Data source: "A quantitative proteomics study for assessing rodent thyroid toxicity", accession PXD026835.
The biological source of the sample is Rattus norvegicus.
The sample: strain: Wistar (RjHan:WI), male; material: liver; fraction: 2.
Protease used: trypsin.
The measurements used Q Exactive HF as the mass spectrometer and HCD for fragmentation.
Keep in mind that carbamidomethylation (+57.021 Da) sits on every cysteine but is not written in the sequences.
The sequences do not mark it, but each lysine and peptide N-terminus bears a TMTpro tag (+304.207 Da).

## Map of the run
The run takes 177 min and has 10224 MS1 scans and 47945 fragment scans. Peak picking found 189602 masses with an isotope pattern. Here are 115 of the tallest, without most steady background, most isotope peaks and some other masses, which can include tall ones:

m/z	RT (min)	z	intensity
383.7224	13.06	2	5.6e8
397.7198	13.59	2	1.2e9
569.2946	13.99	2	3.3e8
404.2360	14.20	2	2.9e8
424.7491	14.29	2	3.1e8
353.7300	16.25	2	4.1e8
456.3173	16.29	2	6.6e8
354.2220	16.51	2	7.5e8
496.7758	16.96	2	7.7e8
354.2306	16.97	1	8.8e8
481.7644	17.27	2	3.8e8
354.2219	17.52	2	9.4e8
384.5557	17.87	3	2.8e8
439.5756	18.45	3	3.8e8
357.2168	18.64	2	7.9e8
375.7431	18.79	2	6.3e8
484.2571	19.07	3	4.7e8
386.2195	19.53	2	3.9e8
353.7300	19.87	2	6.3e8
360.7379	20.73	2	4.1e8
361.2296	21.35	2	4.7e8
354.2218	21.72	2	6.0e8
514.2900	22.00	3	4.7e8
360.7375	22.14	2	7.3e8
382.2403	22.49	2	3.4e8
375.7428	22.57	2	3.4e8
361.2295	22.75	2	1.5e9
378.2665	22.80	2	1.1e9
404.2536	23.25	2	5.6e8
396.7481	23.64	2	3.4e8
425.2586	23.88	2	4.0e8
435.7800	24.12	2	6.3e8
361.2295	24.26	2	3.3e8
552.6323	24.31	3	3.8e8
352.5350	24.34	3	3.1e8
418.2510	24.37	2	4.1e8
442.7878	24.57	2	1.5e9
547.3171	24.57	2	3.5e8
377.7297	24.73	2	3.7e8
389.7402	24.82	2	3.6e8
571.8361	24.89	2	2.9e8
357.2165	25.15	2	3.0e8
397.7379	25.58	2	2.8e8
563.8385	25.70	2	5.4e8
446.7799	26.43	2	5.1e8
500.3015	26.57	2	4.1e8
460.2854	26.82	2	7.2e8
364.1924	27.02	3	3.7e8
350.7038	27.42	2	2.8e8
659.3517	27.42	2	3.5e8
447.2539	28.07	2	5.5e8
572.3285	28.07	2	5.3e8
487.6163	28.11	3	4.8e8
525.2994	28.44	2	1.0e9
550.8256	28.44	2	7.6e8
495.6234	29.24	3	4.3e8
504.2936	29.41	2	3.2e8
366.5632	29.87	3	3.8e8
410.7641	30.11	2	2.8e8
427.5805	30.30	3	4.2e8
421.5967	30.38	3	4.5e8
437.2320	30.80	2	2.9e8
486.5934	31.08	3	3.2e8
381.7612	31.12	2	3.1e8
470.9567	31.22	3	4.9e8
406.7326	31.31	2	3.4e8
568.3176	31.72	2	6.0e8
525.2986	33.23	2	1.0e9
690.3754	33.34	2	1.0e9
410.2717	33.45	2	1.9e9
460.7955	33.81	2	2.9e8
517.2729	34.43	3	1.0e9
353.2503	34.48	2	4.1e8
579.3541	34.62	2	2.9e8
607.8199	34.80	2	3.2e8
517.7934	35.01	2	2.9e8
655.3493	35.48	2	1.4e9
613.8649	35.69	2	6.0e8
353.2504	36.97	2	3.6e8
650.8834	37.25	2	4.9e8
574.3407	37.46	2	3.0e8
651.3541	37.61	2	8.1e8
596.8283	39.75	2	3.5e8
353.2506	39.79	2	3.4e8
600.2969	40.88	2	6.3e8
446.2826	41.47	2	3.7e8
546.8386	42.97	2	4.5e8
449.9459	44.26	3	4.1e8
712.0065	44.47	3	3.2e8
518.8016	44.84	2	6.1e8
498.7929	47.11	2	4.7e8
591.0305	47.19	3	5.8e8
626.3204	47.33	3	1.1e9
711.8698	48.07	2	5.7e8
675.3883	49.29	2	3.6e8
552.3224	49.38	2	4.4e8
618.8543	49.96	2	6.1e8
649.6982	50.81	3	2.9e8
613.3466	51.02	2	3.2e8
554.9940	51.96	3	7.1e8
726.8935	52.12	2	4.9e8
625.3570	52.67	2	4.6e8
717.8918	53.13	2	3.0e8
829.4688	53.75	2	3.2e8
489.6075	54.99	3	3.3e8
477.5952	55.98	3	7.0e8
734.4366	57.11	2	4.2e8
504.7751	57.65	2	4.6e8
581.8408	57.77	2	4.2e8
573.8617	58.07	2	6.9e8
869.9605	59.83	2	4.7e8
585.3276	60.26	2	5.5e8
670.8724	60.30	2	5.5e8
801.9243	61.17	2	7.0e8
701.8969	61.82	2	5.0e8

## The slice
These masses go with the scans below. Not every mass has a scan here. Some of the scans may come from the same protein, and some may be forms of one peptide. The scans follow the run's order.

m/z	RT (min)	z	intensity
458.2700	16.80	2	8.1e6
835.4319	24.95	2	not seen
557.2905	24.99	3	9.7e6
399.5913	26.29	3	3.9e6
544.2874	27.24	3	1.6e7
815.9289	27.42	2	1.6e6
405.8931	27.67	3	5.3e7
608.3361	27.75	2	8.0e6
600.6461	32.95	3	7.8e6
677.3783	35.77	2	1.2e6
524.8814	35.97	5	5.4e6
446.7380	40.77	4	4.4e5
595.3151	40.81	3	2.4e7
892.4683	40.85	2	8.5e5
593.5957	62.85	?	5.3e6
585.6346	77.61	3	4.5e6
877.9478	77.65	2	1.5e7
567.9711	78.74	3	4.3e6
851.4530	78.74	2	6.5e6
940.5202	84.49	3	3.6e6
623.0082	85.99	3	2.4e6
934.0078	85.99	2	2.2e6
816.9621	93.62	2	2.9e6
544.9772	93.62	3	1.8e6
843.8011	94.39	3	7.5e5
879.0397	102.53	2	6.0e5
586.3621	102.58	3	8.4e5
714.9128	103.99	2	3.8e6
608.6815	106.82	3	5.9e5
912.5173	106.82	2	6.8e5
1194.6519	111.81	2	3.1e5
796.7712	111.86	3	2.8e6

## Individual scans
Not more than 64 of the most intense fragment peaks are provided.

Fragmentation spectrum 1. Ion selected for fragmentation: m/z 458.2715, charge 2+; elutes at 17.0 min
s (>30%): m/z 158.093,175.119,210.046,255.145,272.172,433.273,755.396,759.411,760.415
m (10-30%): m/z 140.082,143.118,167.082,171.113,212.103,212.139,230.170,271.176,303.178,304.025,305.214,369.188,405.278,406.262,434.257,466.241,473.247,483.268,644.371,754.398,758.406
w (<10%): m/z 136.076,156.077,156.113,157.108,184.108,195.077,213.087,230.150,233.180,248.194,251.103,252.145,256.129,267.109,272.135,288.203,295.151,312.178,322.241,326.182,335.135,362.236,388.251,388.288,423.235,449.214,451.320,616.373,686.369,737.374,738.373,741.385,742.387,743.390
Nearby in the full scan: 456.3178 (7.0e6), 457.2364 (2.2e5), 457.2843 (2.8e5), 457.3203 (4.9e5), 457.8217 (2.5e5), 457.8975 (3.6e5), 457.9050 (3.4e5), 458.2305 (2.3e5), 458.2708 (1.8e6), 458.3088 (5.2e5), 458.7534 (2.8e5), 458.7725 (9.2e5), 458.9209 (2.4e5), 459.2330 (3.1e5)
Labelled peaks: none made
Ranked matches: not identified

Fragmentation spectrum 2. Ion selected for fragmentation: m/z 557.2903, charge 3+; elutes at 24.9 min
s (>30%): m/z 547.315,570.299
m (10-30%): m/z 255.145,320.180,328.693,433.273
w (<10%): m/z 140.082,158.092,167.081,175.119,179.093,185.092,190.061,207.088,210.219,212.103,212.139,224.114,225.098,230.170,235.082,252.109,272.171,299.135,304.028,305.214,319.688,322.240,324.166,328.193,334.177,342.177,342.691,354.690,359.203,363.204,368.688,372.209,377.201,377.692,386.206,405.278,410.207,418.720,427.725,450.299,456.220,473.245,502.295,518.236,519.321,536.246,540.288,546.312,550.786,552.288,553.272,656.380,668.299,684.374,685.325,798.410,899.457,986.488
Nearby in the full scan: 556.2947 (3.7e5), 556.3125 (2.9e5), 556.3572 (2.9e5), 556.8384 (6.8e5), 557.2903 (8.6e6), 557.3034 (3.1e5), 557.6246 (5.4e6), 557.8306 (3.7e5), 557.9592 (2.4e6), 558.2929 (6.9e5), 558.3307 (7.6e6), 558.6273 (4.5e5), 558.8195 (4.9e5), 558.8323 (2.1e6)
Labelled peaks: 175.119 is y1+ +R, 272.171 is y2+ +P, 359.203 is y3+ +S, 473.245 is y4+ +N, 570.299 is y5+ +P, 685.325 is y6+ +D, 798.410 is y7+ +L, 899.457 is y8+ +T, 986.488 is y9+ +S, 433.273 is b1+ +Q, 547.315 is b2+ +N, 684.374 is b3+ +H, 342.691 is b3++, 386.206 is b4++ +S, 550.786 is b7++ +TLD, 158.092 is y1-NH3+, 255.145 is y2-NH3+, 342.177 is y3-NH3+, 456.220 is y4-NH3+, 552.288 is y5-H2O+, 553.272 is y5-NH3+, 668.299 is y6-NH3+, 334.177 is b3-NH3++, 377.201 is b4-H2O++, 377.692 is b4-NH3++, 427.725 is b5-H2O++, 405.278 is a1+, 519.321 is a2+, 656.380 is a3+, 167.081 is internal SP-H2O, 185.092 is internal SP, 207.088 is internal HS-H2O, 212.103 is internal PN, 224.114 is internal NH-CO, 225.098 is internal HS, 252.109 is internal NH, 299.135 is internal PNS, 305.214 is cleaved tag
Ranked matches:
  QNHSTLDPNSPR, probability 99%
From: Cytochrome P450 2A2 (Cyp2a2, P15149) (or a close relative)

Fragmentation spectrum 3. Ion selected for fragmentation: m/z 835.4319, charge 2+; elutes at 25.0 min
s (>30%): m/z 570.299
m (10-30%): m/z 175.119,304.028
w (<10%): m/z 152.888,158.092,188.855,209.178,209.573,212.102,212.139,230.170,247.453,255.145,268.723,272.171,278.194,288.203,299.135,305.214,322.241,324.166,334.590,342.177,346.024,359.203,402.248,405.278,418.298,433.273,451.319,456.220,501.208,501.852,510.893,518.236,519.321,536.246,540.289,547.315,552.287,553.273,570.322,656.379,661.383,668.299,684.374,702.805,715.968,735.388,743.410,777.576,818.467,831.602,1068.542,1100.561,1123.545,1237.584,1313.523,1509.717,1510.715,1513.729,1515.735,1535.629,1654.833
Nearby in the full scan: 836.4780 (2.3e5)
Same neutral mass as scan 2, at another charge and at about the same time. Recurring here: that scan's b1+, b2+, b3+, y1+, y2+, y3+ and y5+.
Labelled peaks: 175.119 is y1+ +R, 272.171 is y2+ +P, 359.203 is y3+ +S, 570.299 is y5+ +PN, 1123.545 is y10+, 1237.584 is y11+ +N, 433.273 is b1+ +Q, 547.315 is b2+ +N, 684.374 is b3+ +H, 1100.561 is b7+, 158.092 is y1-NH3+, 255.145 is y2-NH3+, 342.177 is y3-NH3+, 456.220 is y4-NH3+, 552.287 is y5-H2O+, 553.273 is y5-NH3+, 668.299 is y6-NH3+, 405.278 is a1+, 519.321 is a2+, 656.379 is a3+, 212.102 is internal PN, 299.135 is internal PNS, 305.214 is cleaved tag
Ranked matches:
  QNHSTLDPNSPR, probability 99%
From: Cytochrome P450 2A2 (Cyp2a2, P15149) (or a close relative)

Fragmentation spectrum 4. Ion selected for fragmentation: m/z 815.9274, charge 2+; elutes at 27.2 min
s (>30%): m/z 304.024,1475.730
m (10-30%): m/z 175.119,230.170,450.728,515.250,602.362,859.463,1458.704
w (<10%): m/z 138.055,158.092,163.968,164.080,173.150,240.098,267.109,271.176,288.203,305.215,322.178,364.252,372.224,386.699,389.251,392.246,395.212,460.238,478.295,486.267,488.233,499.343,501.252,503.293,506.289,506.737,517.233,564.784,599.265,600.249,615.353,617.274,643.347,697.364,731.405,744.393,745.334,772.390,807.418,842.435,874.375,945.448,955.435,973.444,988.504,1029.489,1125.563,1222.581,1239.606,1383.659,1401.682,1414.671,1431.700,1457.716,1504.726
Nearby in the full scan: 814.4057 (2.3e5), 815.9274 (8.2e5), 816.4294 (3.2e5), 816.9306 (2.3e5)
Labelled peaks: 175.119 is y1+ +R, 288.203 is y2+ +L, 389.251 is y3+ +T, 503.293 is y4+ +N, 602.362 is y5+ +V, 731.405 is y6+ +E, 859.463 is y7+ +Q, 988.504 is y8+ +E, 1125.563 is y9+ +H, 1239.606 is y10+ +N, 392.246 is b1+ +S, 506.289 is b2+ +N, 643.347 is b3+ +H, 772.390 is b4+ +E, 450.728 is b5++ +Q, 1029.489 is b6+ +E, 515.250 is b6++, 564.784 is b7++ +V, 158.092 is y1-NH3+, 271.176 is y2-NH3+, 372.224 is y3-NH3+, 486.267 is y4-NH3+, 842.435 is y7-NH3+, 1222.581 is y10-NH3+, 506.737 is b6-NH3++, 364.252 is a1+, 478.295 is a2+, 615.353 is a3+, 744.393 is a4+, 807.418 is p-NH3++, 267.109 is internal HE, 305.215 is cleaved tag
Ranked matches:
  SNHEQEVNTLR, probability 99%

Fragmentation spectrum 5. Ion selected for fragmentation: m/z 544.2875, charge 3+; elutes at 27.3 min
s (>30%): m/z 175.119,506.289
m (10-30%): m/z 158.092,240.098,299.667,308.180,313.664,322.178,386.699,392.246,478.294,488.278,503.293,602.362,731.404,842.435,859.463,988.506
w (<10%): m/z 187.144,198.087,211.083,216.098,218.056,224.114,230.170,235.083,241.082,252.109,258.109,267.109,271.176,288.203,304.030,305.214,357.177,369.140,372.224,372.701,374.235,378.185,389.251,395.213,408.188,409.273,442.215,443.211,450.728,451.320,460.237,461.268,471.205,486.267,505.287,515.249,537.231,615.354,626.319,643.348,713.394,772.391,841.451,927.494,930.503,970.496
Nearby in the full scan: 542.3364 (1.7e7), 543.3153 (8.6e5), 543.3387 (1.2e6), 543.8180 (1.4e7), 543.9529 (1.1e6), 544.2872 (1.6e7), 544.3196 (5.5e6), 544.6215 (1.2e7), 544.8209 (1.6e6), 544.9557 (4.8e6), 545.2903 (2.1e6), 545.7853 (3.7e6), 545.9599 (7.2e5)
Same neutral mass as scan 4, at another charge and at about the same time. Shared peaks include that scan's y1+, y2+, y3+, y4+, y5+, y6+, y7+ and y8+.
Labelled peaks: 175.119 is y1+ +R, 288.203 is y2+ +L, 389.251 is y3+ +T, 503.293 is y4+ +N, 602.362 is y5+ +V, 731.404 is y6+ +E, 859.463 is y7+ +Q, 988.506 is y8+ +E, 392.246 is b1+ +S, 506.289 is b2+ +N, 643.348 is b3+ +H, 322.178 is b3++, 772.391 is b4+ +E, 386.699 is b4++, 450.728 is b5++ +Q, 515.249 is b6++ +E, 158.092 is y1-NH3+, 271.176 is y2-NH3+, 372.224 is y3-NH3+, 486.267 is y4-NH3+, 713.394 is y6-H2O+, 841.451 is y7-H2O+, 842.435 is y7-NH3+, 970.496 is y8-H2O+, 488.278 is b2-H2O+, 626.319 is b3-NH3+, 313.664 is b3-NH3++, 378.185 is b4-NH3++, 442.215 is b5-NH3++, 478.294 is a2+, 615.354 is a3+, 198.087 is internal NT-H2O, 216.098 is internal NT, 224.114 is internal NH-CO, 240.098 is internal EQ-H2O, 252.109 is internal NH, 258.109 is internal EQ, 267.109 is internal HE, 357.177 is internal QEV, 305.214 is cleaved tag
Ranked matches:
  SNHEQEVNTLR, probability 99%

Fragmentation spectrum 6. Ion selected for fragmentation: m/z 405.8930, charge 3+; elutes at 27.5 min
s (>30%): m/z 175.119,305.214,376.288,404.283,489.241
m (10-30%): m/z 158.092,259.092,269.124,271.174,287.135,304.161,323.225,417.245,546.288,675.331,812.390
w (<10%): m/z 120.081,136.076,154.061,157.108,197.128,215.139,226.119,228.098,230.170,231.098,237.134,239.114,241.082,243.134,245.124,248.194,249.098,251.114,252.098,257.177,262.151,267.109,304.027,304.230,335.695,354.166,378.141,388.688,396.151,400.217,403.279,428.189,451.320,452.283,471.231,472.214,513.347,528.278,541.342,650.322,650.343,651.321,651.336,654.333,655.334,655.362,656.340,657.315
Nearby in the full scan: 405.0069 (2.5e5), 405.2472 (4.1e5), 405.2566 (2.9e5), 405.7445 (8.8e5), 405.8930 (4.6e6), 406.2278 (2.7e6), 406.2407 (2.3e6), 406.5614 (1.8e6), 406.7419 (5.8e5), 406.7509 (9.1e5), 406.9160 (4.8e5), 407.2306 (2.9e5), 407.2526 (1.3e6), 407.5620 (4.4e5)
Labelled peaks: 175.119 is y1+ +R, 304.161 is y2+ +E, 417.245 is y3+ +I, 546.288 is y4+ +E, 675.331 is y5+ +E, 812.390 is y6+ +H, 404.283 is b1+ +V, 541.342 is b2+ +H, 271.174 is b2++, 335.695 is b3++ +E, 400.217 is b4++ +E, 157.108 is y1-H2O+, 158.092 is y1-NH3+, 287.135 is y2-NH3+, 528.278 is y4-H2O+, 657.315 is y5-H2O+, 376.288 is a1+, 513.347 is a2+, 215.139 is internal EI-CO, 231.098 is internal EE-CO, 239.114 is internal HE-CO, 241.082 is internal EE-H2O, 243.134 is internal EI, 249.098 is internal HE-H2O, 259.092 is internal EE, 267.109 is internal HE, 378.141 is internal HEE-H2O, 396.151 is internal HEE, 305.214 is cleaved tag
Ranked matches:
  VHEEIER, probability 99%
From: Cytochrome P450 2A2 (Cyp2a2, P15149) (or a close relative)

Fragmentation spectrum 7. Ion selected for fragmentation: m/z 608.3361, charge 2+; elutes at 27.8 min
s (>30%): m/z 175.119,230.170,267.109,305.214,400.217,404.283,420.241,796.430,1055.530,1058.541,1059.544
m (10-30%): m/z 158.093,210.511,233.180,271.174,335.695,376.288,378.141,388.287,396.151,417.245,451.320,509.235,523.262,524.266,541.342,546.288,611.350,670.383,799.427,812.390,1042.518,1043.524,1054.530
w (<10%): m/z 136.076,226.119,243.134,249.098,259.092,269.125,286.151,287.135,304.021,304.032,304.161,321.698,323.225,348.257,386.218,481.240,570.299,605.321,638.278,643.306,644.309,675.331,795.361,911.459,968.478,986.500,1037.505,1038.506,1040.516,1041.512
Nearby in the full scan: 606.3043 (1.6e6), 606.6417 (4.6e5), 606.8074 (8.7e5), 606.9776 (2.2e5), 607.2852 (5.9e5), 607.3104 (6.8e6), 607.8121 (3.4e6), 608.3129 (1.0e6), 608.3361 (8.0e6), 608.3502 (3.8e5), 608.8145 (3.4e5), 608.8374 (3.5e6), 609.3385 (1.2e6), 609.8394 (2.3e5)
Same neutral mass as scan 6, in a different charge state and at about the same time. The peaks in common include scan 6's b2+, b4++, y1+, y2+, y3+, y4+, y5+ and y6+.
Labelled peaks: 175.119 is y1+ +R, 304.161 is y2+ +E, 417.245 is y3+ +I, 546.288 is y4+ +E, 675.331 is y5+ +E, 812.390 is y6+ +H, 404.283 is b1+ +V, 541.342 is b2+ +H, 670.383 is b3+ +E, 799.427 is b4+ +E, 400.217 is b4++, 158.093 is y1-NH3+, 286.151 is y2-H2O+, 287.135 is y2-NH3+, 795.361 is y6-NH3+, 376.288 is a1+, 378.141 is internal HEE-H2O, 396.151 is internal HEE, 509.235 is internal HEEI, 305.214 is cleaved tag
Ranked matches:
  VHEEIER, probability 99%
From: Cytochrome P450 2A2 (Cyp2a2, P15149) (or a close relative)

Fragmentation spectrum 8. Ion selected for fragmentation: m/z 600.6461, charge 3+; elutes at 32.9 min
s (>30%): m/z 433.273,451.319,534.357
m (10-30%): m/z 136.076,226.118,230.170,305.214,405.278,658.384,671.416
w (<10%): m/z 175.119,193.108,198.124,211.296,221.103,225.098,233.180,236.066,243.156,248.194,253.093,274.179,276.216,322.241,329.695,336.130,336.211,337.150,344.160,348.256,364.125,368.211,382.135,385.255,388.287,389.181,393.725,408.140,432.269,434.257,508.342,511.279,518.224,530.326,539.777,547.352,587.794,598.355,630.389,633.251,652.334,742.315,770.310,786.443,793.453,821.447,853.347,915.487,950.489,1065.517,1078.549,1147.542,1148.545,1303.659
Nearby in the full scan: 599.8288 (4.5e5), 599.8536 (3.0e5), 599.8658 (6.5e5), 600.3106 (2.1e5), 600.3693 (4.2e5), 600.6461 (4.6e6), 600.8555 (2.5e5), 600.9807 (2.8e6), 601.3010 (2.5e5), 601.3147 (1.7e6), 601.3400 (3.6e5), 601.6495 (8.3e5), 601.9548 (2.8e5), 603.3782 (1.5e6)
Labelled peaks: 451.319 is y1+ +K, 598.355 is y2+ +M(ox), 368.211 is y3++ +H, 433.273 is b1+ +Q, 530.326 is b2+ +P, 658.384 is b3+ +Q, 821.447 is b4+ +Y, 950.489 is b5+ +E, 1065.517 is b6+ +D, 534.357 is y2-CH4SO+, 671.416 is y3-CH4SO+, 336.211 is y3-CH4SO++, 786.443 is y4-CH4SO+, 915.487 is y5-CH4SO+, 1078.549 is y6-CH4SO+, 1303.659 is y8-CH4SO+, 405.278 is a1+, 630.389 is a3+, 793.453 is a4+, 198.124 is internal PQ-CO, 225.098 is internal DH-CO, 226.118 is internal PQ, 253.093 is internal DH, 364.125 is internal EDH-H2O, 382.135 is internal EDH, 389.181 is internal PQY, 408.140 is internal YED, 518.224 is internal PQYE, 633.251 is internal PQYED, 770.310 is internal PQYEDH, 136.076 is imm(Y), 305.214 is cleaved tag
Ranked matches:
  QPQYEDHM(ox)K, probability 99%
From: Cytochrome P450 2A2 (Cyp2a2, P15149) (or a close relative)

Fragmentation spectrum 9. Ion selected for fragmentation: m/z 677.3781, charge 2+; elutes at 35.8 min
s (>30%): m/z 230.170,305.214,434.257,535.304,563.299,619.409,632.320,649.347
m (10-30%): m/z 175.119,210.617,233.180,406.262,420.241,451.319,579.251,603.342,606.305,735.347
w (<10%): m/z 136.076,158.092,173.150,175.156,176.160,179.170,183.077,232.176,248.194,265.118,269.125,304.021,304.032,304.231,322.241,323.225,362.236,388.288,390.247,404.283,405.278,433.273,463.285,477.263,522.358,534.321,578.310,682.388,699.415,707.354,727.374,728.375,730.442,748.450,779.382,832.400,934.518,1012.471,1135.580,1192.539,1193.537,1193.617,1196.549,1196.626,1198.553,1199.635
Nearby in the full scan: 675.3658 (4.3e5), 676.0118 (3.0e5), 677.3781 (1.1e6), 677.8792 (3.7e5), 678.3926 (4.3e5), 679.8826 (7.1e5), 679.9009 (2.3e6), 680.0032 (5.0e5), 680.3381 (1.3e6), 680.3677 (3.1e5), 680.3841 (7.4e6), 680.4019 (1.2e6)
Labelled peaks: 451.319 is y1+ +K, 522.358 is y2+ +A, 619.409 is y3+ +P, 748.450 is y4+ +E, 934.518 is y6+ +GE, 420.241 is b1+ +D, 477.263 is b2+ +G, 606.305 is b3+ +E, 735.347 is b4+ +E, 832.400 is b5+ +P, 730.442 is y4-H2O+, 578.310 is a3+, 707.354 is a4+, 305.214 is cleaved tag
Ranked matches:
  DGEEPAK, probability 90%
From: Arylsulfatase B (Arsb, P50430)

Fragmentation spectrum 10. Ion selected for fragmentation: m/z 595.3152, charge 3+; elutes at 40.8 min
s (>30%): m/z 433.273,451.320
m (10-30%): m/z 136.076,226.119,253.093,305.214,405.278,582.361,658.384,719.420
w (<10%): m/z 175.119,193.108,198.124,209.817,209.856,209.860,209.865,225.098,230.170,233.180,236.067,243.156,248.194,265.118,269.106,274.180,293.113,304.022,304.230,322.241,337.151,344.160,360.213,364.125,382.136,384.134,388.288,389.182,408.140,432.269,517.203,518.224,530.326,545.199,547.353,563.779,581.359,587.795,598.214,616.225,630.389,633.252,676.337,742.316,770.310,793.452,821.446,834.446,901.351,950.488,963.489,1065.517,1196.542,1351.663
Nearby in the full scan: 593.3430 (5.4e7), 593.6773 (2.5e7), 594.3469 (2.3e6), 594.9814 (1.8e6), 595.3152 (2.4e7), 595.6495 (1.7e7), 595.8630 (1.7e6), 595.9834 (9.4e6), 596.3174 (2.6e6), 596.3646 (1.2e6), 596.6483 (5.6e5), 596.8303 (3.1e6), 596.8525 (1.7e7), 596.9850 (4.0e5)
Relative to scan 8, the neutral mass is about 15.99 Da lighter. The peaks in common include that scan's b1+, b2+, b3+, b4+, b5+, b6+ and y1+. Moved by the same mass, divided by the ion's charge: scan 8's y2+ to 582.361, y3++ to 360.213.
Labelled peaks: 451.320 is y1+ +K, 582.361 is y2+ +M, 719.420 is y3+ +H, 360.213 is y3++, 834.446 is y4+ +D, 963.489 is y5+ +E, 563.779 is y6++ +Y, 1351.663 is y8+ +PQ, 676.337 is y8++, 433.273 is b1+ +Q, 530.326 is b2+ +P, 658.384 is b3+ +Q, 821.446 is b4+ +Y, 950.488 is b5+ +E, 1065.517 is b6+ +D, 405.278 is a1+, 630.389 is a3+, 793.452 is a4+, 198.124 is internal PQ-CO, 225.098 is internal DH-CO, 226.119 is internal PQ, 253.093 is internal DH, 265.118 is internal YE-CO, 269.106 is internal HM, 293.113 is internal YE, 364.125 is internal EDH-H2O, 382.136 is internal EDH, 384.134 is internal DHM, 389.182 is internal PQY, 408.140 is internal YED, 518.224 is internal PQYE, 545.199 is internal YEDH, 633.252 is internal PQYED, 770.310 is internal PQYEDH, 136.076 is imm(Y), 305.214 is cleaved tag
Ranked matches:
  QPQYEDHMK, probability 99%
From: Cytochrome P450 2A2 (Cyp2a2, P15149) (or a close relative)

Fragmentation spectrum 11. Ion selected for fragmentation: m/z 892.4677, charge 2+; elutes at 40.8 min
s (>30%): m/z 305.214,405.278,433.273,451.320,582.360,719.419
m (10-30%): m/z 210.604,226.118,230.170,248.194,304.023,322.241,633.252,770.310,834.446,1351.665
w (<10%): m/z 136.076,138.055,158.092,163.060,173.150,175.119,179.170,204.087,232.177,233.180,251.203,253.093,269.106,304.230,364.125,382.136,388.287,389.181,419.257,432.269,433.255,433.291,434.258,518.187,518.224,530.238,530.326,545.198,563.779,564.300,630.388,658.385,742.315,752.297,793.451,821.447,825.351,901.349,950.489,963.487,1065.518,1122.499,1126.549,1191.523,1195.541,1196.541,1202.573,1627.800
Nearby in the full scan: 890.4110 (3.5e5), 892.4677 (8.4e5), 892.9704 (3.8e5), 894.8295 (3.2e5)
Same neutral mass as scan 10, in a different charge state and at about the same time. Shared peaks include that scan's b6+, y1+, y2+, y3+, y4+, y5+, y6++ and y8+.
Labelled peaks: 451.320 is y1+ +K, 582.360 is y2+ +M, 719.419 is y3+ +H, 834.446 is y4+ +D, 963.487 is y5+ +E, 1126.549 is y6+ +Y, 563.779 is y6++, 1351.665 is y8+ +PQ, 433.273 is b1+ +Q, 530.326 is b2+ +P, 658.385 is b3+ +Q, 821.447 is b4+ +Y, 950.489 is b5+ +E, 1065.518 is b6+ +D, 1202.573 is b7+ +H, 405.278 is a1+, 630.388 is a3+, 793.451 is a4+, 226.118 is internal PQ, 253.093 is internal DH, 269.106 is internal HM, 364.125 is internal EDH-H2O, 382.136 is internal EDH, 389.181 is internal PQY, 518.224 is internal PQYE, 545.198 is internal YEDH, 633.252 is internal PQYED, 770.310 is internal PQYEDH, 136.076 is imm(Y), 305.214 is cleaved tag
Ranked matches:
  QPQYEDHMK, probability 99%
From: Cytochrome P450 2A2 (Cyp2a2, P15149) (or a close relative)

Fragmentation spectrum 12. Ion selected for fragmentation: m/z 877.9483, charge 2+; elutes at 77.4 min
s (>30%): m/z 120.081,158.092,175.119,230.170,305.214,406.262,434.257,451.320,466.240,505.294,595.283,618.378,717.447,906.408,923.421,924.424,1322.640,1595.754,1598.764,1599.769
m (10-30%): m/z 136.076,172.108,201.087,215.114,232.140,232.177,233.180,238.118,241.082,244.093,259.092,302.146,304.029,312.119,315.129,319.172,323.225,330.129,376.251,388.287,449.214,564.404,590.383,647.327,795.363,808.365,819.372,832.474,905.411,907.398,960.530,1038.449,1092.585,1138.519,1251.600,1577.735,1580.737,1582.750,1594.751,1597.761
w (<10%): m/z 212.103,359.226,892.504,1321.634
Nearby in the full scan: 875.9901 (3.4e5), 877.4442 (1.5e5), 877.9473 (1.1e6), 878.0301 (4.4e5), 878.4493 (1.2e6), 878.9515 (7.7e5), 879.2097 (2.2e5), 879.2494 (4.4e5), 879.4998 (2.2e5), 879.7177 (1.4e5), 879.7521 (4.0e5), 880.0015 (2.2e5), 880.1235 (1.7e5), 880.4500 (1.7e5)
Labelled peaks: 175.119 is y1+ +R, 232.140 is y2+ +G, 319.172 is y3+ +S, 466.240 is y4+ +F, 595.283 is y5+ +E, 795.363 is y7+ +AE, 923.421 is y8+ +Q, 1038.449 is y9+ +D, 1321.634 is y12+ +ALV, 434.257 is b1+ +E, 505.294 is b2+ +A, 618.378 is b3+ +L, 717.447 is b4+ +V, 832.474 is b5+ +D, 960.530 is b6+ +Q, 158.092 is y1-NH3+, 215.114 is y2-NH3+, 302.146 is y3-NH3+, 449.214 is y4-NH3+, 905.411 is y8-H2O+, 406.262 is a1+, 590.383 is a3+, 201.087 is internal AE, 241.082 is internal EE-H2O, 244.093 is internal DQ, 259.092 is internal EE, 312.119 is internal AEE-H2O, 315.129 is internal DQA, 330.129 is internal AEE, 120.081 is imm(F), 305.214 is cleaved tag
Ranked matches:
  EALVDQAEEFSGR, probability 99%
From: Cytochrome P450 2A2 (Cyp2a2, P15149) (or a close relative)

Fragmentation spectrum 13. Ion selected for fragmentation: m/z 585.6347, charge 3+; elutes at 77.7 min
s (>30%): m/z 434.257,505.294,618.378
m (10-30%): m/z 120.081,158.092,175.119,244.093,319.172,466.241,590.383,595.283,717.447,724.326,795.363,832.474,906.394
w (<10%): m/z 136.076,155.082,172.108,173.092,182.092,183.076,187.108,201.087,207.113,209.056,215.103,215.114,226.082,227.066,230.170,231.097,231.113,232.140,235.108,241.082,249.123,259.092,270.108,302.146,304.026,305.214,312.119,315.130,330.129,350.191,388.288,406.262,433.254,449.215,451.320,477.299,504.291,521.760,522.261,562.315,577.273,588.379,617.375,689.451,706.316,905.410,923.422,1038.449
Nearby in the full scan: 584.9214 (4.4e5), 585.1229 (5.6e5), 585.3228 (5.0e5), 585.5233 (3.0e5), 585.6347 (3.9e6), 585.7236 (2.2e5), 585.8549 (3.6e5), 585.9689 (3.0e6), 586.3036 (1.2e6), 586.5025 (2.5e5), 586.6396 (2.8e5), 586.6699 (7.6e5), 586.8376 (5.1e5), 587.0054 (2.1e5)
The same neutral mass as scan 12, in a different charge state and at about the same time. Recurring here: that scan's y1+, y2+, y3+, y4+, y5+, y7+, y8+ and y9+.
Labelled peaks: 175.119 is y1+ +R, 232.140 is y2+ +G, 319.172 is y3+ +S, 466.241 is y4+ +F, 595.283 is y5+ +E, 724.326 is y6+ +E, 795.363 is y7+ +A, 923.422 is y8+ +Q, 1038.449 is y9+ +D, 434.257 is b1+ +E, 505.294 is b2+ +A, 618.378 is b3+ +L, 717.447 is b4+ +V, 832.474 is b5+ +D, 158.092 is y1-NH3+, 215.114 is y2-NH3+, 302.146 is y3-NH3+, 449.215 is y4-NH3+, 577.273 is y5-H2O+, 706.316 is y6-H2O+, 905.410 is y8-H2O+, 906.394 is y8-NH3+, 406.262 is a1+, 477.299 is a2+, 590.383 is a3+, 689.451 is a4+, 173.092 is internal AE-CO, 183.076 is internal AE-H2O, 187.108 is internal VD-CO, 201.087 is internal AE, 207.113 is internal FS-CO, 215.103 is internal VD, 231.097 is internal EE-CO, 235.108 is internal FS, 241.082 is internal EE-H2O, 244.093 is internal DQ, 259.092 is internal EE, 312.119 is internal AEE-H2O, 315.130 is internal DQA, 330.129 is internal AEE, 120.081 is imm(F), 305.214 is cleaved tag
Ranked matches:
  EALVDQAEEFSGR, probability 99%
From: Cytochrome P450 2A2 (Cyp2a2, P15149) (or a close relative)

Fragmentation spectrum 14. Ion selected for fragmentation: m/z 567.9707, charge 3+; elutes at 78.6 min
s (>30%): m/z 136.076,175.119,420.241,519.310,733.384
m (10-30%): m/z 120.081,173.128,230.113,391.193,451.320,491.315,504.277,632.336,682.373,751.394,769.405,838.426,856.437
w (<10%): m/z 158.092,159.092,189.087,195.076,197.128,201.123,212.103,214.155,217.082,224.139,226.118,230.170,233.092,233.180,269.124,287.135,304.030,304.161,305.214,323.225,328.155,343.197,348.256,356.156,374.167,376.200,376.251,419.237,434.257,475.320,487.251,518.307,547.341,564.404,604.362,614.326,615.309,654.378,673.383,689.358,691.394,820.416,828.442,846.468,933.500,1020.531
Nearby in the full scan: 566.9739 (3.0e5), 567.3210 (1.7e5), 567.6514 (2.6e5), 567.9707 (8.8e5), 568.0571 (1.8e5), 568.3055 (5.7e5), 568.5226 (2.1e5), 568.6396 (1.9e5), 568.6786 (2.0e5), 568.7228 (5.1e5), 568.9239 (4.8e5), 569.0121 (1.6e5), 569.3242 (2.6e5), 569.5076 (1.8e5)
Labelled peaks: 175.119 is y1+ +R, 304.161 is y2+ +E, 391.193 is y3+ +S, 504.277 is y4+ +L, 632.336 is y5+ +Q, 733.384 is y6+ +T, 846.468 is y7+ +I, 933.500 is y8+ +S, 1020.531 is y9+ +S, 420.241 is b1+ +D, 519.310 is b2+ +V, 682.373 is b3+ +Y, 769.405 is b4+ +S, 856.437 is b5+ +S, 158.092 is y1-NH3+, 287.135 is y2-NH3+, 374.167 is y3-NH3+, 487.251 is y4-NH3+, 614.326 is y5-H2O+, 615.309 is y5-NH3+, 751.394 is b4-H2O+, 838.426 is b5-H2O+, 491.315 is a2+, 654.378 is a3+, 828.442 is a5+, 173.128 is internal SI-CO, 189.087 is internal SE-CO, 201.123 is internal SI, 212.103 is internal TQ-H2O, 217.082 is internal SE, 230.113 is internal TQ, 343.197 is internal ITQ, 136.076 is imm(Y), 305.214 is cleaved tag
Ranked matches:
  DVYSSITQLSER, probability 99%
From: Cytochrome P450 2A2 (Cyp2a2, P15149) (or a close relative)

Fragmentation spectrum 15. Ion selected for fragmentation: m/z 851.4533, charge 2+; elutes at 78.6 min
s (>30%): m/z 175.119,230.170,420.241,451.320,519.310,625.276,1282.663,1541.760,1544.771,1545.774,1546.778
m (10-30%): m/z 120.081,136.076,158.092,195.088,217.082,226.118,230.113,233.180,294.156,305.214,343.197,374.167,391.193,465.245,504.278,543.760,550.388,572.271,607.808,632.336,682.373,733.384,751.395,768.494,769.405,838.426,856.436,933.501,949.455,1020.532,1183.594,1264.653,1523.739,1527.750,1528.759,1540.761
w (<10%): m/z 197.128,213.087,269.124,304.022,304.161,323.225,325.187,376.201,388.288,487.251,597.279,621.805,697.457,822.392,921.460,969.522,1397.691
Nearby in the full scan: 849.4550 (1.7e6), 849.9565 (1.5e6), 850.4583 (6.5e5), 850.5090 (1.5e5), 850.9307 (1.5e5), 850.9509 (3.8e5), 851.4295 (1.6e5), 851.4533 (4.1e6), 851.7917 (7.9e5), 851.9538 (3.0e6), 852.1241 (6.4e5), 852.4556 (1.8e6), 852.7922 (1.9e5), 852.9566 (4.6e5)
The same neutral mass as scan 14, at another charge and at about the same time. Shared peaks include scan 14's y1+, y2+, y3+, y4+, y5+, y6+, y8+ and y9+.
Labelled peaks: 175.119 is y1+ +R, 304.161 is y2+ +E, 391.193 is y3+ +S, 504.278 is y4+ +L, 632.336 is y5+ +Q, 733.384 is y6+ +T, 933.501 is y8+ +SI, 1020.532 is y9+ +S, 1183.594 is y10+ +Y, 1282.663 is y11+ +V, 420.241 is b1+ +D, 519.310 is b2+ +V, 682.373 is b3+ +Y, 769.405 is b4+ +S, 856.436 is b5+ +S, 969.522 is b6+ +I, 158.092 is y1-NH3+, 374.167 is y3-NH3+, 487.251 is y4-NH3+, 1264.653 is y11-H2O+, 751.395 is b4-H2O+, 838.426 is b5-H2O+, 217.082 is internal SE, 230.113 is internal TQ, 325.187 is internal ITQ-H2O, 343.197 is internal ITQ, 136.076 is imm(Y), 305.214 is cleaved tag
Ranked matches:
  DVYSSITQLSER, probability 99%
From: Cytochrome P450 2A2 (Cyp2a2, P15149) (or a close relative)

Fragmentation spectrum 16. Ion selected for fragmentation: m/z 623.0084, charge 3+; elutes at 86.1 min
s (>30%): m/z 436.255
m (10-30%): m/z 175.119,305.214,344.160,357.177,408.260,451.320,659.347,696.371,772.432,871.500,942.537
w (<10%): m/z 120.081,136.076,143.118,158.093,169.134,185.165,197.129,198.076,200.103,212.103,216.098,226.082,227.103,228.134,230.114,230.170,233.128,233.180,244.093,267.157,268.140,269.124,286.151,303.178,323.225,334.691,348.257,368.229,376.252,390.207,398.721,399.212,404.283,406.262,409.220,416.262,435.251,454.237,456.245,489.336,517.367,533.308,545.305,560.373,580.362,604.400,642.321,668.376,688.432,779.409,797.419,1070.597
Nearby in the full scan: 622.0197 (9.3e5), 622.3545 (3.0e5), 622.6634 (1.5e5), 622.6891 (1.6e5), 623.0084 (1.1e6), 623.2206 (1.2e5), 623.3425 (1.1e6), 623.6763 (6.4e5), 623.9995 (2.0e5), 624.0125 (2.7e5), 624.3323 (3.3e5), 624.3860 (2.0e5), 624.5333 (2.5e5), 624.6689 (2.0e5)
Labelled peaks: 175.119 is y1+ +R, 303.178 is y2+ +Q, 416.262 is y3+ +I, 545.305 is y4+ +E, 659.347 is y5+ +N, 772.432 is y6+ +I, 871.500 is y7+ +V, 942.537 is y8+ +A, 1070.597 is y9+ +Q, 436.255 is b1+ +M, 533.308 is b2+ +P, 696.371 is b3+ +Y, 797.419 is b4+ +T, 158.093 is y1-NH3+, 286.151 is y2-NH3+, 642.321 is y5-NH3+, 779.409 is b4-H2O+, 408.260 is a1+, 668.376 is a3+, 200.103 is internal QA, 212.103 is internal TQ-H2O, 216.098 is internal NE-CO, 226.082 is internal NE-H2O, 228.134 is internal IN, 230.114 is internal TQ, 244.093 is internal NE, 357.177 is internal INE, 456.245 is internal VINE, 136.076 is imm(Y), 305.214 is cleaved tag
Ranked matches:
  MPYTQAVINEIQR, probability 99%
From: Cytochrome P450 2A2 (Cyp2a2, P15149) (or a close relative)

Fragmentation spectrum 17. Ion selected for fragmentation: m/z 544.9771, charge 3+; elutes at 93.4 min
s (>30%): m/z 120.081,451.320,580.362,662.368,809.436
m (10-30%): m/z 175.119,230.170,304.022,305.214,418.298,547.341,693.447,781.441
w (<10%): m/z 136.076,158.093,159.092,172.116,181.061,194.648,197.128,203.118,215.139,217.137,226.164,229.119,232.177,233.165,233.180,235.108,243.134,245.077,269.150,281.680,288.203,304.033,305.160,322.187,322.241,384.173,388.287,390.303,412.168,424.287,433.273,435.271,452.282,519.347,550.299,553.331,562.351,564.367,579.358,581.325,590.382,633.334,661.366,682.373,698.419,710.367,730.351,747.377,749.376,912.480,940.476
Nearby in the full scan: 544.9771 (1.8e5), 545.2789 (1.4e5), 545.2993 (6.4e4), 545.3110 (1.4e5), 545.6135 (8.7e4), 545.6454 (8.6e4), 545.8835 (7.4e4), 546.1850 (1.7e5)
Labelled peaks: 451.320 is y1+ +K, 226.164 is y1++, 580.362 is y2+ +E, 693.447 is y3+ +I, 418.298 is b1+ +L, 547.341 is b2+ +E, 662.368 is b3+ +D, 809.436 is b4+ +F, 940.476 is b5+ +M, 562.351 is y2-H2O+, 281.680 is y2-H2O++, 390.303 is a1+, 519.347 is a2+, 781.441 is a4+, 912.480 is a5+, 215.139 is internal IE-CO, 243.134 is internal IE, 245.077 is internal ED, 120.081 is imm(F), 305.214 is cleaved tag
Ranked matches:
  LEDFMIEK, probability 99%
From: Cytochrome P450 2A2 (Cyp2a2, P15149) (or a close relative)

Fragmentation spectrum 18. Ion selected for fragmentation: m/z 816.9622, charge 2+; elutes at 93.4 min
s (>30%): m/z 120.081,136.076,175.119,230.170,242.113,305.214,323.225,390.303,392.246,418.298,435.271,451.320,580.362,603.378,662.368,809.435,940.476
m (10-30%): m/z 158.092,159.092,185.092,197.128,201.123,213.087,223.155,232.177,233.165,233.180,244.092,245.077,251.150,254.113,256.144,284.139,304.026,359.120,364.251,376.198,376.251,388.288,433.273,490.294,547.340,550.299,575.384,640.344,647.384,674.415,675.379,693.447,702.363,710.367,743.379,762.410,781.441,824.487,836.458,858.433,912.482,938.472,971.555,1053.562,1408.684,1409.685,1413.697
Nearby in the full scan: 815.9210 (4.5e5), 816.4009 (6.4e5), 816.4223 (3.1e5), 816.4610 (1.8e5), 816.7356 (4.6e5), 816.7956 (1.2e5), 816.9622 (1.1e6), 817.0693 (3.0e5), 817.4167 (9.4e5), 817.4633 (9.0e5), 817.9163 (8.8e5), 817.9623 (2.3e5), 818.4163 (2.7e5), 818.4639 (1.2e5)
Same neutral mass as scan 17, in a different charge state and at about the same time. Shared peaks include scan 17's b1+, b2+, b3+, b4+, b5+, y1+, y2+ and y3+.
Labelled peaks: 451.320 is y1+ +K, 580.362 is y2+ +E, 693.447 is y3+ +I, 824.487 is y4+ +M, 971.555 is y5+ +F, 418.298 is b1+ +L, 547.340 is b2+ +E, 662.368 is b3+ +D, 809.435 is b4+ +F, 940.476 is b5+ +M, 1053.562 is b6+ +I, 390.303 is a1+, 781.441 is a4+, 912.482 is a5+, 120.081 is imm(F), 305.214 is cleaved tag
Ranked matches:
  LEDFMIEK, probability 99%
From: Cytochrome P450 2A2 (Cyp2a2, P15149) (or a close relative)

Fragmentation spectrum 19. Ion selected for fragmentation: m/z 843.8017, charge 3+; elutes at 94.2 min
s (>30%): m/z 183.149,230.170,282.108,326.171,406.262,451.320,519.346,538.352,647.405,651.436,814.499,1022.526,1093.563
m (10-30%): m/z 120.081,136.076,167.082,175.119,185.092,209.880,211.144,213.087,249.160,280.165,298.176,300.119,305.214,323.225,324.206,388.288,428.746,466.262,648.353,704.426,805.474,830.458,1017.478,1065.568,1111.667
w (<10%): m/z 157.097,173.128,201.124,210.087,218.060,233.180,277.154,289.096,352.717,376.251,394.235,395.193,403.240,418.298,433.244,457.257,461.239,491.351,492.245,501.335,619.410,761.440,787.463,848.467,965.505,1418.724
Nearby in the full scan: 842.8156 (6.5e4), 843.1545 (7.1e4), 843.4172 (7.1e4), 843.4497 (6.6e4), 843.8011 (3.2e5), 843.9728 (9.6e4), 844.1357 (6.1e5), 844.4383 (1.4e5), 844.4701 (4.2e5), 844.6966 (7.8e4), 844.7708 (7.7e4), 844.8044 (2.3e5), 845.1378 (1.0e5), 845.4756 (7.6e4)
Labelled peaks: 451.320 is y1+ +K, 538.352 is y2+ +S, 651.436 is y3+ +L, 814.499 is y4+ +Y, 1111.667 is y7+ +PSI, 406.262 is b1+ +T, 519.346 is b2+ +L, 647.405 is b3+ +Q, 704.426 is b4+ +G, 805.474 is b5+ +T, 965.505 is b6+ +C, 1022.526 is b7+ +G, 1093.563 is b8+ +A, 1418.724 is b11+ +PID, 501.335 is b2-H2O+, 787.463 is b5-H2O+, 491.351 is a2+, 619.410 is a3+, 1065.568 is a8+, 157.097 is internal PS-CO, 167.082 is internal PS-H2O, 173.128 is internal SI-CO, 183.149 is internal PI-CO, 185.092 is internal PS, 201.124 is internal SI, 211.144 is internal PI, 213.087 is internal DP, 218.060 is internal CG, 249.160 is internal IY-CO, 277.154 is internal IY, 280.165 is internal PSI-H2O, 282.108 is internal DPS-H2O, 289.096 is internal CGA, 298.176 is internal PSI, 300.119 is internal DPS, 326.171 is internal PID, 461.239 is internal PSIY, 136.076 is imm(Y), 305.214 is cleaved tag
Ranked matches:
  TLQGTCGAPIDPSIYLSK, probability 99%
From: Cytochrome P450 2A2 (Cyp2a2, P15149)

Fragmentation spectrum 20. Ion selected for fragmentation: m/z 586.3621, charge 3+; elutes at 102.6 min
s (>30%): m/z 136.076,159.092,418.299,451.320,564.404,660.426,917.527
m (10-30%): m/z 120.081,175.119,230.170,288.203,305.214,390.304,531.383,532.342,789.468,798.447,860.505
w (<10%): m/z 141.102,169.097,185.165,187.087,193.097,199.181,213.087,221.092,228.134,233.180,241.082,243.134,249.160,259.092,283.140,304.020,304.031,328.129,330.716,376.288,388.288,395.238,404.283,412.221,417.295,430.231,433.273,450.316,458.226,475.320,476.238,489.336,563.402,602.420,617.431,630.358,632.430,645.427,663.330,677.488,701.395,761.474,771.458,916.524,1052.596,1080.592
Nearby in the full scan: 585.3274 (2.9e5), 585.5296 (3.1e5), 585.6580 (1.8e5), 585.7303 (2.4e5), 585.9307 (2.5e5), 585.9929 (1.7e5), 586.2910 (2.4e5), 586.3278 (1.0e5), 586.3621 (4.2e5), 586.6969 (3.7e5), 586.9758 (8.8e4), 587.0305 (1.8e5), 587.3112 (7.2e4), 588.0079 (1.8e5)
Labelled peaks: 451.320 is y1+ +K, 564.404 is y2+ +I, 677.488 is y3+ +L, 418.299 is b1+ +I, 531.383 is b2+ +L, 660.426 is b3+ +E, 789.468 is b4+ +E, 860.505 is b5+ +A, 917.527 is b6+ +G, 1080.592 is b7+ +Y, 771.458 is b4-H2O+, 390.304 is a1+, 632.430 is a3+, 761.474 is a4+, 1052.596 is a7+, 193.097 is internal GY-CO, 221.092 is internal GY, 241.082 is internal EE-H2O, 243.134 is internal LE, 259.092 is internal EE, 136.076 is imm(Y), 305.214 is cleaved tag
Ranked matches:
  ILEEAGYLIK, probability 99%
From: Cytochrome P450 2A2 (Cyp2a2, P15149) (or a close relative)

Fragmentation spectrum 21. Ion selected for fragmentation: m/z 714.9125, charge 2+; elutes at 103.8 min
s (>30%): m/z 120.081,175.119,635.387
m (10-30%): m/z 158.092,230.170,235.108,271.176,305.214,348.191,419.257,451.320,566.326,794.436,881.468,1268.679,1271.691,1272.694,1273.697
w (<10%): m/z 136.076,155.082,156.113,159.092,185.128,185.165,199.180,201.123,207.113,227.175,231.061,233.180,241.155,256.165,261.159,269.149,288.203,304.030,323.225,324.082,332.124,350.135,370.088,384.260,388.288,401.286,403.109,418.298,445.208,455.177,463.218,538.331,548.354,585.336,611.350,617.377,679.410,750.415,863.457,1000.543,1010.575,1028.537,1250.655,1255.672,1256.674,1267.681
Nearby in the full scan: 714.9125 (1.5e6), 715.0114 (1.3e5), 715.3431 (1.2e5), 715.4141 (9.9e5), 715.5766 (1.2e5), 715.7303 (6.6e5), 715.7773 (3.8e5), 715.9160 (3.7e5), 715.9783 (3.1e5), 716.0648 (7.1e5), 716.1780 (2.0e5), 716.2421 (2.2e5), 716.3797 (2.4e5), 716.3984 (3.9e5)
Labelled peaks: 175.119 is y1+ +R, 288.203 is y2+ +I, 401.286 is y3+ +L, 548.354 is y4+ +F, 635.387 is y5+ +S, 750.415 is y6+ +D, 1010.575 is y8+ +FI, 419.257 is b1+ +N, 566.326 is b2+ +F, 679.410 is b3+ +I, 794.436 is b4+ +D, 881.468 is b5+ +S, 1028.537 is b6+ +F, 158.092 is y1-NH3+, 271.176 is y2-NH3+, 384.260 is y3-NH3+, 617.377 is y5-H2O+, 863.457 is b5-H2O+, 538.331 is a2+, 1000.543 is a6+, 199.180 is internal LI-CO, 207.113 is internal SF-CO, 227.175 is internal LI, 235.108 is internal SF, 261.159 is internal FI, 332.124 is internal DSF-H2O, 348.191 is internal SFL, 350.135 is internal DSF, 463.218 is internal FIDS, 120.081 is imm(F), 305.214 is cleaved tag
Ranked matches:
  NFIDSFLIR, probability 99%
From: Cytochrome P450 2A2 (Cyp2a2, P15149) (or a close relative)

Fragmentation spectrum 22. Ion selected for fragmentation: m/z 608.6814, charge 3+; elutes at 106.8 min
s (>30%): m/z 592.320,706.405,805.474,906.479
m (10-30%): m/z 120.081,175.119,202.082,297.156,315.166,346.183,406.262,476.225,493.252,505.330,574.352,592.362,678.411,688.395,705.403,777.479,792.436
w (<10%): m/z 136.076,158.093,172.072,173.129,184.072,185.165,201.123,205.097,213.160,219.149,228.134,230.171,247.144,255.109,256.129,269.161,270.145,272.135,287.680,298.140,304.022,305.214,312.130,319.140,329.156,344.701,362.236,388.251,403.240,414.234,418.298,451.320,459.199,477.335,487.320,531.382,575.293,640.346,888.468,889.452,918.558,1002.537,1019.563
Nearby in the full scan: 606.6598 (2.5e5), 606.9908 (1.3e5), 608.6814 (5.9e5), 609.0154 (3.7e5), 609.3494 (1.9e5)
Labelled peaks: 175.119 is y1+ +R, 346.183 is y3+ +GN, 493.252 is y4+ +F, 592.320 is y5+ +V, 705.403 is y6+ +I, 792.436 is y7+ +S, 906.479 is y8+ +N, 1019.563 is y9+ +I, 406.262 is b1+ +T, 505.330 is b2+ +V, 592.362 is b3+ +S, 706.405 is b4+ +N, 805.474 is b5+ +V, 918.558 is b6+ +I, 158.093 is y1-NH3+, 272.135 is y2-NH3+, 329.156 is y3-NH3+, 476.225 is y4-NH3+, 575.293 is y5-NH3+, 888.468 is y8-H2O+, 889.452 is y8-NH3+, 1002.537 is y9-NH3+, 487.320 is b2-H2O+, 574.352 is b3-H2O+, 688.395 is b4-H2O+, 477.335 is a2+, 678.411 is a4+, 777.479 is a5+, 172.072 is internal GN, 173.129 is internal SI-CO, 184.072 is internal SN-H2O, 185.165 is internal VI-CO, 201.123 is internal SI, 202.082 is internal SN, 205.097 is internal FG, 213.160 is internal VI, 219.149 is internal VF-CO, 228.134 is internal IN, 247.144 is internal VF, 297.156 is internal INS-H2O, 315.166 is internal INS, 319.140 is internal FGN, 414.234 is internal SNVI, 120.081 is imm(F), 305.214 is cleaved tag
Ranked matches:
  TVSNVINSIVFGNR, probability 99%
From: Cytochrome P450 2A2 (Cyp2a2, P15149)

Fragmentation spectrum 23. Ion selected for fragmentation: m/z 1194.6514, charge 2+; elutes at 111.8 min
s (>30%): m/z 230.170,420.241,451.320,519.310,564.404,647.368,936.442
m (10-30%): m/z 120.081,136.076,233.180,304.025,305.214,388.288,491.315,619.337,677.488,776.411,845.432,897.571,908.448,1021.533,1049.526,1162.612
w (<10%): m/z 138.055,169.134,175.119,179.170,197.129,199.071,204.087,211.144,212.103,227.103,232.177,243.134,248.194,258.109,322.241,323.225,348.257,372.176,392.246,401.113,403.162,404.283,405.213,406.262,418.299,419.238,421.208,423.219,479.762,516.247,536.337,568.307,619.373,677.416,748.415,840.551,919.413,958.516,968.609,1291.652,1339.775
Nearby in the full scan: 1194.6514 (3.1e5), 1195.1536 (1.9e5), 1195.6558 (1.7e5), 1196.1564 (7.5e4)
Relative to scan 20, the neutral mass is about 631.22 Da heavier. The peaks in common include scan 20's y1+, y2+ and y3+. Shifted by that mass: that scan's b1+ to 1049.526 (b6+ here), b2+ to 1162.612 (b7+ here), b3+ to 1291.652 (b8+ here).
Labelled peaks: 451.320 is y1+ +K, 564.404 is y2+ +I, 677.488 is y3+ +L, 840.551 is y4+ +Y, 897.571 is y5+ +G, 968.609 is y6+ +A, 1339.775 is y9+ +LEE, 420.241 is b1+ +D, 519.310 is b2+ +V, 647.368 is b3+ +Q, 776.411 is b4+ +E, 936.442 is b5+ +C, 1049.526 is b6+ +I, 1162.612 is b7+ +L, 1291.652 is b8+ +E, 919.413 is b5-NH3+, 392.246 is a1+, 491.315 is a2+, 619.373 is a3+, 748.415 is a4+, 908.448 is a5+, 1021.533 is a6+, 243.134 is internal LE, 258.109 is internal QE, 372.176 is internal LEE, 403.162 is internal ECI, 405.213 is internal AGYL, 516.247 is internal ECIL, 136.076 is imm(Y), 305.214 is cleaved tag
Ranked matches:
  DVQECILEEAGYLIK, probability 99%
From: Cytochrome P450 2A2 (Cyp2a2, P15149)

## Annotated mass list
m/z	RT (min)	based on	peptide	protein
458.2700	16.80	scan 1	no label	-
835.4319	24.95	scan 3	QNHSTLDPNSPR	Cyp2a2 (or a close relative)
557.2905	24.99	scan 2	QNHSTLDPNSPR	Cyp2a2 (or a close relative)
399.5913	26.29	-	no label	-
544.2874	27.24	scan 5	SNHEQEVNTLR	-
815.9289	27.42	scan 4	SNHEQEVNTLR	-
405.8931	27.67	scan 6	VHEEIER	Cyp2a2 (or a close relative)
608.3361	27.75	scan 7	VHEEIER	Cyp2a2 (or a close relative)
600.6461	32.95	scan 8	QPQYEDHM(ox)K	Cyp2a2 (or a close relative)
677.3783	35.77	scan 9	DGEEPAK	Arsb
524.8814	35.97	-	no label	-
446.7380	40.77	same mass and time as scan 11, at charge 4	QPQYEDHMK	Cyp2a2 (or a close relative)
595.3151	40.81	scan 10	QPQYEDHMK	Cyp2a2 (or a close relative)
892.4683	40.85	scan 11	QPQYEDHMK	Cyp2a2 (or a close relative)
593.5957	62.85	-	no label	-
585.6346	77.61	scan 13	EALVDQAEEFSGR	Cyp2a2 (or a close relative)
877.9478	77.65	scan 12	EALVDQAEEFSGR	Cyp2a2 (or a close relative)
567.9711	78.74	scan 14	DVYSSITQLSER	Cyp2a2 (or a close relative)
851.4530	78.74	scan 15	DVYSSITQLSER	Cyp2a2 (or a close relative)
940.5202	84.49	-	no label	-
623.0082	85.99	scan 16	MPYTQAVINEIQR	Cyp2a2 (or a close relative)
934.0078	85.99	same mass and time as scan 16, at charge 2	MPYTQAVINEIQR	Cyp2a2 (or a close relative)
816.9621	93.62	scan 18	LEDFMIEK	Cyp2a2 (or a close relative)
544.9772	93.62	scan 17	LEDFMIEK	Cyp2a2 (or a close relative)
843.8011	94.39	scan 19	TLQGTCGAPIDPSIYLSK	Cyp2a2
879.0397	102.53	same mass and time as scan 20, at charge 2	ILEEAGYLIK	Cyp2a2 (or a close relative)
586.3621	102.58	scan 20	ILEEAGYLIK	Cyp2a2 (or a close relative)
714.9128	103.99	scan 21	NFIDSFLIR	Cyp2a2 (or a close relative)
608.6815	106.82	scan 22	TVSNVINSIVFGNR	Cyp2a2
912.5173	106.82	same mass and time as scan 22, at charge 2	TVSNVINSIVFGNR	Cyp2a2
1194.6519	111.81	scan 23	DVQECILEEAGYLIK	Cyp2a2
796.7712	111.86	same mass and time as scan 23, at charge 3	DVQECILEEAGYLIK	Cyp2a2

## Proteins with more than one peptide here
- Scans 2, 3, 6, 7, 8, 10, 11, 12, 13, 14, 15, 16, 17, 18, 19, 20, 21, 22 and 23: 12 peptides of Cytochrome P450 2A2 (Cyp2a2, P15149). These scans cover residues 52-63, 88-100, 143-189, 243-250, 253-273, 325-331 and 338-359 of its 492 residues. 9 of the peptides could also come from a close relative.